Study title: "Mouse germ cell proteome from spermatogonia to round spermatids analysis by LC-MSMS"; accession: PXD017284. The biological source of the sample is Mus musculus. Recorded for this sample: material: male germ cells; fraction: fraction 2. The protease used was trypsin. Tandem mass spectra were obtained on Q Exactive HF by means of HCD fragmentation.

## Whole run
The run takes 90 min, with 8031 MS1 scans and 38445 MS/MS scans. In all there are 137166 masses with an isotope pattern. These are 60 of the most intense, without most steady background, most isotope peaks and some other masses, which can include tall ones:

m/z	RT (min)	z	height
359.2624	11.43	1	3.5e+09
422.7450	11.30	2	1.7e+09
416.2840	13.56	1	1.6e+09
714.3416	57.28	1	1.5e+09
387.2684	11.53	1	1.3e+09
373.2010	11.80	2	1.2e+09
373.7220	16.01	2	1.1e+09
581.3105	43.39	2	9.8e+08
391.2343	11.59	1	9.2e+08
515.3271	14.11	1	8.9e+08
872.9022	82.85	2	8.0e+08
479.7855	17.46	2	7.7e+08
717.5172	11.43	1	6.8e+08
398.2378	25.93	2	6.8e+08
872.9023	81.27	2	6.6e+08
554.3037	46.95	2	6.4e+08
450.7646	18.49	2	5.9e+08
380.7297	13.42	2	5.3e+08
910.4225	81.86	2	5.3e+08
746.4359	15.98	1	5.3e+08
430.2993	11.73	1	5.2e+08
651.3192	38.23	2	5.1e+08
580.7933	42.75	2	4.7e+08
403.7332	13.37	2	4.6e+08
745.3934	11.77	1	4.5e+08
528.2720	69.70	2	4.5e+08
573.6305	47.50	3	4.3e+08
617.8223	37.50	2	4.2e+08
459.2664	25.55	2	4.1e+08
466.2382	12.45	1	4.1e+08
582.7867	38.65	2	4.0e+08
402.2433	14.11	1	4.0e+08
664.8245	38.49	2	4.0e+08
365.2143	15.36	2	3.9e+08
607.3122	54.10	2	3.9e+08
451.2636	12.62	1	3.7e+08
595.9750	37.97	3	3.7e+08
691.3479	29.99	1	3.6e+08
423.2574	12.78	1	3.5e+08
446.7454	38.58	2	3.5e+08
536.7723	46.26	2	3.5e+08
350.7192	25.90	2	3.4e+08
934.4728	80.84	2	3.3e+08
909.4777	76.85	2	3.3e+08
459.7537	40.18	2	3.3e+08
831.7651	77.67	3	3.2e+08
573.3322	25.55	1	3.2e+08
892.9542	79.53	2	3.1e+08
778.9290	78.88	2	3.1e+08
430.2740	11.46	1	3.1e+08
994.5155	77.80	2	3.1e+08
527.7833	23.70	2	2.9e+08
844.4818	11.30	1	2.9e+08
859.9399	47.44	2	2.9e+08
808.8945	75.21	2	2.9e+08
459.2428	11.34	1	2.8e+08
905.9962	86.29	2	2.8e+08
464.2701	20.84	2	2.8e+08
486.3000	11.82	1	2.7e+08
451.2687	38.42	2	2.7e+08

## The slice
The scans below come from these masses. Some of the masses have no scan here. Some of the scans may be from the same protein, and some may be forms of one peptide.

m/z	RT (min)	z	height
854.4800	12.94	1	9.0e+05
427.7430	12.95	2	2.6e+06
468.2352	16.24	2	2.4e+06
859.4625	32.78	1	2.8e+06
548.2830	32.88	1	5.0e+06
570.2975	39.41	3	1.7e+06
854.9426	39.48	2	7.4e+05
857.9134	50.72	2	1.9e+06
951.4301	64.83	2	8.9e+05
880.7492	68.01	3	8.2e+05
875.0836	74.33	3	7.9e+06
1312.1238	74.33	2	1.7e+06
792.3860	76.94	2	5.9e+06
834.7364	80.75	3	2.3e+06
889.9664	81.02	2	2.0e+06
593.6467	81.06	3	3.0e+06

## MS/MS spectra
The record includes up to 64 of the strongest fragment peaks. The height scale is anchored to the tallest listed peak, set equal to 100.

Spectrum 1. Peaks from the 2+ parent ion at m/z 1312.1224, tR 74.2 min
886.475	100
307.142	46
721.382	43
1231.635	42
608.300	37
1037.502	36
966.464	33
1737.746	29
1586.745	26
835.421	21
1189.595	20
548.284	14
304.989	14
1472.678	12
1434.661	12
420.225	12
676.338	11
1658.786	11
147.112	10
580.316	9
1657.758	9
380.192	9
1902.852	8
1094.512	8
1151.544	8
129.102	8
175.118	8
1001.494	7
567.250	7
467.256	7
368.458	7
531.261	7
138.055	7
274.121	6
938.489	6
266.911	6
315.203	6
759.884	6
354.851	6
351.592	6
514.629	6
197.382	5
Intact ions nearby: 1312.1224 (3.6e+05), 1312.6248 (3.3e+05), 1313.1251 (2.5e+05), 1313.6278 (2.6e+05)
Interpreted peaks: 129.102: y(1)-18, 147.112: y(1), 274.121: int IC(cam), 307.142: y(2), 380.192: int IEH, 420.225: y(3), 467.256: int PLQQ, 531.261: y(4)-17, 548.284: y(4), 608.300: b(5), 676.338: y(5), 721.382: b(6), 835.421: b(7), 886.475: y(7), 966.464: b(8), 1001.494: y(8), 1037.502: b(9), 1094.512: b(10), 1151.544: b(11), 1189.595: y(10), 1434.661: b(14), 1472.678: y(13), 1586.745: y(15), 1657.758: y(16), 1737.746: b(17), 1902.852: y(18)
Proposed peptide: DIIEHLNMAGGPADTSDPLQQIC(cam)K
Reliability: firm
Source protein: Nuclear pore glycoprotein p62 (Nup62, Q63850)

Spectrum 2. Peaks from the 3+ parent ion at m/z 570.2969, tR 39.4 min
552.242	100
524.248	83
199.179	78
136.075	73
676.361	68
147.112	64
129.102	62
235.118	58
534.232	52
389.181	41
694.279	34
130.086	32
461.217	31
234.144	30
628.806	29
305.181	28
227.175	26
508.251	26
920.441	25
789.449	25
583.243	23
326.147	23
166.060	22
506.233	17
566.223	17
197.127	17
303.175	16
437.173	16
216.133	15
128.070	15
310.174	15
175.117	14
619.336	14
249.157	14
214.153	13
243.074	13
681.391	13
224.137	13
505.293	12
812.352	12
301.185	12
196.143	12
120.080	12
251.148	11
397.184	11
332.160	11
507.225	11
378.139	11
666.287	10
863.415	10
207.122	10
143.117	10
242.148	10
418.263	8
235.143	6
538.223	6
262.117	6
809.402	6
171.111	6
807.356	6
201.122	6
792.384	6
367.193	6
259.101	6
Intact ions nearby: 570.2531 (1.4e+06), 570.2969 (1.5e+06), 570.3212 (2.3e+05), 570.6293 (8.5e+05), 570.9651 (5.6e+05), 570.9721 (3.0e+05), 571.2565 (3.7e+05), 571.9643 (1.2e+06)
Interpreted peaks: 129.102: y(1)-18, 130.086: y(1)-17, 147.112: y(1), 199.179: a(2), 201.122: y(4)-17^2, 216.133: y(2)-18, 227.175: b(2), 234.144: y(2), 259.101: int GNS, 305.181: y(3), 310.174: y(6)^2, 418.263: y(4), 437.173: int PHSD, 505.293: y(5), 619.336: y(6), 676.361: y(7), 694.279: int PHSDEQ, 789.449: y(8), 792.384: b(7), 920.441: b(8)
Proposed peptide: ILPHSDEQLGNSLASK
Reliability: firm
Source protein: Patatin-like phospholipase domain-containing protein 7 (Pnpla7, A2AJ88)

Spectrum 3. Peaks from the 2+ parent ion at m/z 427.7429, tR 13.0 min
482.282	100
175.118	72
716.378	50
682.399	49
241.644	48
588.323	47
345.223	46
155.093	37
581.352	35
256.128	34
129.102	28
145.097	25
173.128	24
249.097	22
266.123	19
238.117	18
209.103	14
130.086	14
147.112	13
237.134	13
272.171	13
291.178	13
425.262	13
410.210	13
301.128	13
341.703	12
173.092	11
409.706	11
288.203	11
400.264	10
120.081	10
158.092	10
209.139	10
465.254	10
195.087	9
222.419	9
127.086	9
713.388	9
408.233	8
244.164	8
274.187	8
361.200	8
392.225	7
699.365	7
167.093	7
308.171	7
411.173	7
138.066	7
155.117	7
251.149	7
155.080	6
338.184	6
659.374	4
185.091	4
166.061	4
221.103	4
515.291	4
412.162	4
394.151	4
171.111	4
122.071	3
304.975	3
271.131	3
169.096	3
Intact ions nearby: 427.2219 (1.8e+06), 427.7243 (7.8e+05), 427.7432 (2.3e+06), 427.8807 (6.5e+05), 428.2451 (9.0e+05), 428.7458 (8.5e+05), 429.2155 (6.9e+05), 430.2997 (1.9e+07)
Interpreted peaks: 145.097: a(2), 155.080: b(2)-18, 158.092: y(1)-17, 171.111: int AV, 173.092: b(2), 175.118: y(1), 209.103: int HA, 209.139: int VH-28, 237.134: int VH, 241.644: y(4)^2, 256.128: b(3)-18, 274.187: y(2), 291.178: y(5)^2, 308.171: int VHA, 338.184: int TVH, 341.703: y(6)^2, 345.223: y(3), 392.225: y(7)^2, 465.254: y(4)-17, 482.282: y(4), 581.352: y(5), 682.399: y(6)
Proposed peptide: ATTVHAVR
Reliability: firm
Source protein: Patatin-like phospholipase domain-containing protein 7 (Pnpla7, A2AJ88) (or a close relative)

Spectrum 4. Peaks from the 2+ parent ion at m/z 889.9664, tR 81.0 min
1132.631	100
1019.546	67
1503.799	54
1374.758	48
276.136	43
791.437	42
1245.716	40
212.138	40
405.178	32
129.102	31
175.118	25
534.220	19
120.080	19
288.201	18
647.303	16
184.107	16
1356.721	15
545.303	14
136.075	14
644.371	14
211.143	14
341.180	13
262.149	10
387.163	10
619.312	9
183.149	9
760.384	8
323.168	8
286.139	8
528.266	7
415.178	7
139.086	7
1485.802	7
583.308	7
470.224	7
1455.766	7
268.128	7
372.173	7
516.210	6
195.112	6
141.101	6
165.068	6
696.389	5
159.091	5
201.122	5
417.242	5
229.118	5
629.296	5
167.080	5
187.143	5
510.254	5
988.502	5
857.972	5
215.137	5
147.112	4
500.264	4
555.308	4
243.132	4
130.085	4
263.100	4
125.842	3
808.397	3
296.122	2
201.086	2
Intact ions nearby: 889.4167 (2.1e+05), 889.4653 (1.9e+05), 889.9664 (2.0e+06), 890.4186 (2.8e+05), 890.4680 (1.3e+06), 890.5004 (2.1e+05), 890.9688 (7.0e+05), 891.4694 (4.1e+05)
Interpreted peaks: 120.080: immonium F, 175.118: y(1), 201.122: int EV-28, 212.138: b(2)-64, 215.137: int EI-28, 229.118: int EV, 243.132: int EI, 276.136: b(2), 288.201: y(2), 341.180: b(3)-64, 372.173: int EEI, 405.178: b(3), 417.242: y(3), 470.224: b(4)-64, 516.210: b(4)-18, 534.220: b(4), 545.303: y(4), 583.308: b(5)-64, 619.312: a(5), 629.296: b(5)-18, 644.371: y(5), 647.303: b(5), 696.389: b(6)-64, 760.384: b(6), 791.437: y(6), 857.972: precursor-64^2, 988.502: b(8), 1019.546: y(8), 1132.631: y(9), 1245.716: y(10), 1374.758: y(11), 1503.799: y(12)
Proposed peptide: M(ox)KEEIIEVFVQELR
Reliability: firm
Source protein: Vasodilator-stimulated phosphoprotein (Vasp, P70460)

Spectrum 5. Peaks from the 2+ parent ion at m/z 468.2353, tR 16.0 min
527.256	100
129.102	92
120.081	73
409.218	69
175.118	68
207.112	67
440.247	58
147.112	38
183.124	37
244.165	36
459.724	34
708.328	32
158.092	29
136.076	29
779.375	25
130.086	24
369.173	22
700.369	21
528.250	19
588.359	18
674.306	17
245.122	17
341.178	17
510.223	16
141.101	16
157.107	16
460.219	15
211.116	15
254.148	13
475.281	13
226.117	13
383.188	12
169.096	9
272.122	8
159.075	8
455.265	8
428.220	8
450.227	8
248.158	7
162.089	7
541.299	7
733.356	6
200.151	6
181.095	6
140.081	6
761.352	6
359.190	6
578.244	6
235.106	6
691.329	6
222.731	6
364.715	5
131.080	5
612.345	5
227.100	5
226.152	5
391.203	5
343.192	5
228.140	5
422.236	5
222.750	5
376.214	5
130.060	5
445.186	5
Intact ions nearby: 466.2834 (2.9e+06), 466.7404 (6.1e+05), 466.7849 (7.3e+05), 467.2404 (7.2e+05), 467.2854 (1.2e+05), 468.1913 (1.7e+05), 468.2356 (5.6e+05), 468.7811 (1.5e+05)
Interpreted peaks: 120.081: immonium F, 157.107: y(1)-18, 158.092: y(1)-17, 175.118: y(1), 200.151: a(2), 211.116: b(2)-17, 245.122: y(2)-17, 391.203: y(3)-18, 409.218: y(3), 459.724: precursor-17^2, 527.256: b(5), 708.328: y(6), 733.356: a(7), 761.352: b(7)
Proposed peptide: RAPSDFSR
Reliability: good
Source protein: Telomeric repeat-binding factor 1 (Terf1, P70371)

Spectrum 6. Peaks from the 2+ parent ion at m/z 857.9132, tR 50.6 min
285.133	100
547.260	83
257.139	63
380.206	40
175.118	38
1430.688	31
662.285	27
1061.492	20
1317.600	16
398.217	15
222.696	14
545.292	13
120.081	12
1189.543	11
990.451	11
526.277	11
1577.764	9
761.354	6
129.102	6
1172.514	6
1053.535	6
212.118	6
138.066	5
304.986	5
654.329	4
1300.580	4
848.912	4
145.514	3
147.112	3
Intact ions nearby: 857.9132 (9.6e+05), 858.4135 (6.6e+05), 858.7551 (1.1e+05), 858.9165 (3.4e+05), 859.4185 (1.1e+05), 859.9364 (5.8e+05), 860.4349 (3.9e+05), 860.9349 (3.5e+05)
Interpreted peaks: 120.081: immonium F, 175.118: y(1), 257.139: a(2), 285.133: b(2), 380.206: b(3)-18, 398.217: b(3), 526.277: b(4), 547.260: y(4), 654.329: b(5), 662.285: y(5), 761.354: y(6), 848.912: precursor-18^2, 990.451: y(8), 1053.535: b(9), 1061.492: y(9), 1172.514: y(10)-17, 1189.543: y(10), 1300.580: y(11)-17, 1317.600: y(11), 1430.688: y(12), 1577.764: y(13)
Proposed peptide: HFLQQATQVN(deam)AWDR
Reliability: firm
Source protein: Nuclear pore glycoprotein p62 (Nup62, Q63850)

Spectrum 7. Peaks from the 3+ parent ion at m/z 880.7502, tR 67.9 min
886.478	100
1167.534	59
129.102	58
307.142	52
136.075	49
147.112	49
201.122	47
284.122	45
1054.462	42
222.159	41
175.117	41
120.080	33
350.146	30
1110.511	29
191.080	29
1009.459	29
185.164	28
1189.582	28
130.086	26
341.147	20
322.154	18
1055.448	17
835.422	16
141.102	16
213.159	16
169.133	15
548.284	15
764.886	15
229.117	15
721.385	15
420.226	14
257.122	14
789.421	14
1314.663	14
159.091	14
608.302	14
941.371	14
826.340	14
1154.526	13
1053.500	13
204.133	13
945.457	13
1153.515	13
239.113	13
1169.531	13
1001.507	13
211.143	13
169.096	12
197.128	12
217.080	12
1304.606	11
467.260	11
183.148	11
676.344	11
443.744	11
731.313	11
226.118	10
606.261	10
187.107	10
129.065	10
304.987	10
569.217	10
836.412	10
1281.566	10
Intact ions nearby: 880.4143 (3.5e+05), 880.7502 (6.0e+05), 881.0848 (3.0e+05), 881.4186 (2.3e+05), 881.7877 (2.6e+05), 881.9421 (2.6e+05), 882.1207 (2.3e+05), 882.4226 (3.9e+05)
Interpreted peaks: 129.102: y(1)-18, 130.086: y(1)-17, 147.112: y(1), 201.122: a(2), 226.118: int GPA, 229.117: b(2), 284.122: int PAD, 307.142: y(2), 341.147: int GPAD, 420.226: y(3), 443.744: y(7)^2, 467.260: int PLQQ, 548.284: y(4), 608.302: b(5), 676.344: y(5), 721.385: b(6), 789.421: y(6), 835.422: b(7), 886.478: y(7), 1001.507: y(8), 1053.500: b(9), 1110.511: b(10), 1167.534: b(11), 1189.582: y(10), 1304.606: y(11)
Proposed peptide: DIIEHLNM(ox)AGGPADTSDPLQQIC(cam)K with an M+1 precursor
Reliability: firm
Source protein: Nuclear pore glycoprotein p62 (Nup62, Q63850)

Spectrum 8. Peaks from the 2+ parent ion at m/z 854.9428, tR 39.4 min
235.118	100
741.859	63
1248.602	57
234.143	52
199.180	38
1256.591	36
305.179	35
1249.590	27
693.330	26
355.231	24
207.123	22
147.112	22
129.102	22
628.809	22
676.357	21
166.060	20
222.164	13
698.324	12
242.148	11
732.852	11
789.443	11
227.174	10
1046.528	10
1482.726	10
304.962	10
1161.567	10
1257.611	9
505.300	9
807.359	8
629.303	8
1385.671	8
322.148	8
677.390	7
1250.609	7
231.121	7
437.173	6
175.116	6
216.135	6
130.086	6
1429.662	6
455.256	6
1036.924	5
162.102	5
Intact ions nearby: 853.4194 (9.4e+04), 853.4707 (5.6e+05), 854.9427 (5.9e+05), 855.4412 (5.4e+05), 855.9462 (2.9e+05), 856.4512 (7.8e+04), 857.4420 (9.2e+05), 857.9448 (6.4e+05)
The same neutral mass as scan 2, in a different charge state and at about the same time. Shared peaks include that scan's b(2), y(1), y(2), y(3), y(5), y(7) and y(8).
Interpreted peaks: 129.102: y(1)-18, 130.086: y(1)-17, 147.112: y(1), 199.180: a(2), 207.123: int PH-28, 216.135: y(2)-18, 227.174: b(2), 234.143: y(2), 235.118: int PH, 242.148: int QL, 305.179: y(3), 322.148: int PHS, 437.173: int PHSD, 505.300: y(5), 676.357: y(7), 693.330: y(13)^2, 732.852: y(14)-18^2, 741.859: y(14)^2, 789.443: y(8), 1046.528: y(10), 1161.567: y(11), 1248.602: y(12), 1385.671: y(13), 1482.726: y(14)
Proposed peptide: ILPHSDEQLGNSLASK
Reliability: firm
Source protein: Patatin-like phospholipase domain-containing protein 7 (Pnpla7, A2AJ88)

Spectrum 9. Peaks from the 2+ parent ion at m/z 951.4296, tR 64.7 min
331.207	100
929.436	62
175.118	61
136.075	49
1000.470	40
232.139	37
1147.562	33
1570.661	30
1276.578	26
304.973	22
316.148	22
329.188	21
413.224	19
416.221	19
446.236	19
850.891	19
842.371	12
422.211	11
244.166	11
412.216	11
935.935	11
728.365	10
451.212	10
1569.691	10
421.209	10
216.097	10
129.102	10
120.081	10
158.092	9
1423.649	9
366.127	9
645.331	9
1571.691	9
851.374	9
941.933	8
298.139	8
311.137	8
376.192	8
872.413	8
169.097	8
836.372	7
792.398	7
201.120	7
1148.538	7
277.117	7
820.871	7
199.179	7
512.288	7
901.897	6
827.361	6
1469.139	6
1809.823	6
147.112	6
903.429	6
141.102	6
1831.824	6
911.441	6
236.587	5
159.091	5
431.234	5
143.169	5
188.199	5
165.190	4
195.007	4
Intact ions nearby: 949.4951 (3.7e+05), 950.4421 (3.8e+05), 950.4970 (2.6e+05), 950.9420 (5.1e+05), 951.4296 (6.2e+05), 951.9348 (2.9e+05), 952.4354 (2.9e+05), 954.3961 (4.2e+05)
Interpreted peaks: 120.081: immonium F, 136.075: immonium Y, 158.092: y(1)-17, 175.118: y(1), 201.120: b(2), 232.139: y(2), 277.117: int FE, 298.139: b(3)-18, 311.137: int YF, 316.148: b(3), 329.188: y(3), 366.127: int SDY, 416.221: y(4), 728.365: y(8), 842.371: y(17)-18^2, 851.374: y(17)^2, 872.413: y(10), 911.441: y(11)-18, 929.436: y(11), 1000.470: y(12), 1276.578: y(14), 1423.649: y(15), 1569.691: y(16)-17
Proposed peptide: ISDYFEFAGGSGPGTSPGR
Reliability: firm
Source protein: Isoform 2 of Serine/threonine-protein kinase tousled-like 2 (Tlk2, O55047-2)

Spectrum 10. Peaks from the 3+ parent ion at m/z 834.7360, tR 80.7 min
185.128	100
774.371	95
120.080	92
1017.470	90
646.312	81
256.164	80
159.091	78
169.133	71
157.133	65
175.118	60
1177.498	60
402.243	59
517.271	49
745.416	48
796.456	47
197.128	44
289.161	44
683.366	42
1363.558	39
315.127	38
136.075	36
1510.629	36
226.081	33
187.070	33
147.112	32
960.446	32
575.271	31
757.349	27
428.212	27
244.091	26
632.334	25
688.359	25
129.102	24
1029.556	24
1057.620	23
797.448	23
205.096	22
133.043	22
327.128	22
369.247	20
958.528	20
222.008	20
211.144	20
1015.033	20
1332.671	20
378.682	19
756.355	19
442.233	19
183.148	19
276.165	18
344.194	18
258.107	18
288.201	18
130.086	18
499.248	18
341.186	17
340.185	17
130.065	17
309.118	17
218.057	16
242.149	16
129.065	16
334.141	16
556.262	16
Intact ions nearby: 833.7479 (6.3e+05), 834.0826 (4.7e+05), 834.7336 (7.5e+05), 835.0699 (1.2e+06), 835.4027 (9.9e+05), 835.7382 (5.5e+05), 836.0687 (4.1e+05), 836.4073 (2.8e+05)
Interpreted peaks: 120.080: immonium F, 133.043: immonium C(cam), 157.133: a(2), 159.091: immonium W, 169.133: int PV-28, 175.118: y(1), 183.148: int LP-28, 185.128: b(2), 187.070: int GE, 197.128: int PV, 205.096: int FG, 211.144: int LP, 218.057: int C(cam)G, 242.149: int QL, 256.164: b(3), 258.107: int EQ, 289.161: y(2), 315.127: int GEQ, 334.141: int FGE, 344.194: int PVF, 369.247: b(4), 378.682: y(6)-18^2, 402.243: y(3), 428.212: int IGEQ, 517.271: y(4), 646.312: y(5), 683.366: b(7), 756.355: y(6)-18, 757.349: y(6)-17, 774.371: y(6), 796.456: b(8), 960.446: y(7), 1017.470: y(8), 1177.498: y(9), 1363.558: y(11), 1510.629: y(12)
Proposed peptide: ALAIGEQLPVFGEC(cam)GWQEDINR
Reliability: firm
Source protein: Midasin (Mdn1, A2ANY6)

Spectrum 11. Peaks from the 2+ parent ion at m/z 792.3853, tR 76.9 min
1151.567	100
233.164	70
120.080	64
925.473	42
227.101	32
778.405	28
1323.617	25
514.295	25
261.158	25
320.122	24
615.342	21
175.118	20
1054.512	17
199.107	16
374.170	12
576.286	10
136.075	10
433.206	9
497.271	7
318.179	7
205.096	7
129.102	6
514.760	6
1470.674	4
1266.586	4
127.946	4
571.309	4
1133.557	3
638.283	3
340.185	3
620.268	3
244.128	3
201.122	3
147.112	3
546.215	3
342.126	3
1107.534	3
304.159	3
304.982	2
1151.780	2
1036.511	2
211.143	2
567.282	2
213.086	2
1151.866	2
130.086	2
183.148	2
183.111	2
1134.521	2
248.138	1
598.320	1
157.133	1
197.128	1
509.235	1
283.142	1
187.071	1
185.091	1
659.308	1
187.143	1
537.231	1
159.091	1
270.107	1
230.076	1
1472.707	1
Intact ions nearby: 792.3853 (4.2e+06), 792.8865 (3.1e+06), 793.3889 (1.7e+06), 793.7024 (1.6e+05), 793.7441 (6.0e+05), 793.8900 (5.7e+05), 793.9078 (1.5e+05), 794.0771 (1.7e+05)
Interpreted peaks: 120.080: immonium F, 136.075: immonium Y, 175.118: y(1), 183.148: int PL-28, 185.091: int DP-28, 199.107: int TP, 205.096: int FG, 211.143: int PL, 213.086: int DP, 227.101: int PE, 233.164: a(2), 261.158: b(2), 270.107: int GDP, 304.159: y(2), 318.179: b(3), 320.122: int FGD, 340.185: int PLE, 342.126: int DPE, 374.170: int PEF, 433.206: b(4), 497.271: y(4)-17, 509.235: int FYTP, 514.295: y(4), 537.231: int PEFY, 567.282: y(9)-18^2, 576.286: y(9)^2, 598.320: y(5)-17, 615.342: y(5), 638.283: int PEFYT, 778.405: y(6), 925.473: y(7), 1036.511: y(8)-18, 1054.512: y(8), 1133.557: y(9)-18, 1151.567: y(9), 1266.586: y(10), 1323.617: y(11), 1470.674: y(12)
Proposed peptide: IFGDPEFYTPLER
Reliability: firm
Source protein: Telomeric repeat-binding factor 1 (Terf1, P70371)

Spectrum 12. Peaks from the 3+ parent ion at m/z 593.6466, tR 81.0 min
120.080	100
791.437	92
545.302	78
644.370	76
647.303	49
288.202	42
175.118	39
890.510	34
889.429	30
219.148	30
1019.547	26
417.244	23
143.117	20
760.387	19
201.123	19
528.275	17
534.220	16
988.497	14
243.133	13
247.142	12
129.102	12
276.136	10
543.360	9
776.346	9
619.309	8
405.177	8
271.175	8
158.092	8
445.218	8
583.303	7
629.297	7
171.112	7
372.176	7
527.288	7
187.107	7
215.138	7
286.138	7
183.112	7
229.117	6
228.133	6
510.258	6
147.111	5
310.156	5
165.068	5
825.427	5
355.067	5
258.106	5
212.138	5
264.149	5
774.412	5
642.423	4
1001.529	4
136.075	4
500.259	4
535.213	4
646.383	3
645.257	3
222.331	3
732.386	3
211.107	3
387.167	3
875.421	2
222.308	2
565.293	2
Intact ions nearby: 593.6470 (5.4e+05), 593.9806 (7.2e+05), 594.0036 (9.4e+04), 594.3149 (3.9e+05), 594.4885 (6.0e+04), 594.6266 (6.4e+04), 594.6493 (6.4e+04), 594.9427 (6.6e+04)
Same neutral mass as scan 4, in a different charge state and at about the same time. Shared peaks include that scan's b(8), y(1), y(2), y(3), y(4), y(5), y(6) and y(8).
Interpreted peaks: 120.080: immonium F, 158.092: y(1)-17, 175.118: y(1), 201.123: int EV-28, 211.107: int EV-18, 212.138: b(2)-64, 215.138: int EI-28, 219.148: int VF-28, 228.133: int VQ, 229.117: int EV, 243.133: int EI, 247.142: int VF, 258.106: int QE, 264.149: y(4)-18^2, 271.175: y(2)-17, 276.136: b(2), 288.202: y(2), 372.176: int EEI, 387.167: b(3)-18, 405.177: b(3), 417.244: y(3), 445.218: b(7)^2, 527.288: y(4)-18, 528.275: y(4)-17, 534.220: b(4), 545.302: y(4), 583.303: b(5)-64, 619.309: a(5), 629.297: b(5)-18, 644.370: y(5), 647.303: b(5), 760.387: b(6), 774.412: y(6)-17, 791.437: y(6), 825.427: b(7)-64, 889.429: b(7), 890.510: y(7), 988.497: b(8), 1001.529: y(8)-18, 1019.547: y(8)
Proposed peptide: M(ox)KEEIIEVFVQELR
Reliability: firm
Source protein: Vasodilator-stimulated phosphoprotein (Vasp, P70460)

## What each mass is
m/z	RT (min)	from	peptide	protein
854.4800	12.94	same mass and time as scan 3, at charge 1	ATTVHAVR	Pnpla7 (or a close relative)
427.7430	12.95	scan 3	ATTVHAVR	Pnpla7 (or a close relative)
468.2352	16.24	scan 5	RAPSDFSR	Terf1
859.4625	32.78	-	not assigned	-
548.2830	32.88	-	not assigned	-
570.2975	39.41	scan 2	ILPHSDEQLGNSLASK	Pnpla7
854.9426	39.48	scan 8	ILPHSDEQLGNSLASK	Pnpla7
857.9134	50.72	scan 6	HFLQQATQVN(deam)AWDR	Nup62
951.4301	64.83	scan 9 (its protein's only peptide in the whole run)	ISDYFEFAGGSGPGTSPGR	Tlk2 (rests on one peptide)
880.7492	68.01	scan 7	DIIEHLNM(ox)AGGPADTSDPLQQIC(cam)K with an M+1 precursor	Nup62
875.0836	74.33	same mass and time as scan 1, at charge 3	DIIEHLNMAGGPADTSDPLQQIC(cam)K	Nup62
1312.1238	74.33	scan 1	DIIEHLNMAGGPADTSDPLQQIC(cam)K	Nup62
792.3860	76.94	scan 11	IFGDPEFYTPLER	Terf1
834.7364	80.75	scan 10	ALAIGEQLPVFGEC(cam)GWQEDINR	Mdn1
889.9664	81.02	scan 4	M(ox)KEEIIEVFVQELR	Vasp
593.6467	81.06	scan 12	M(ox)KEEIIEVFVQELR	Vasp

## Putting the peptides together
- Scans 1, 6 and 7: 2 peptides of Nuclear pore glycoprotein p62 (Nup62, Q63850). These scans cover residues 354-367 and 457-480 of its 526 residues.
- Scans 2, 3 and 8: 2 peptides of Patatin-like phospholipase domain-containing protein 7 (Pnpla7, A2AJ88). These scans cover residues 425-440 and 678-685 of its 1352 residues. 1 of the peptides could also come from a close relative.
- Scans 5 and 11: 2 peptides of Telomeric repeat-binding factor 1 (Terf1, P70371). These scans cover residues 187-199 and 316-323 of its 421 residues.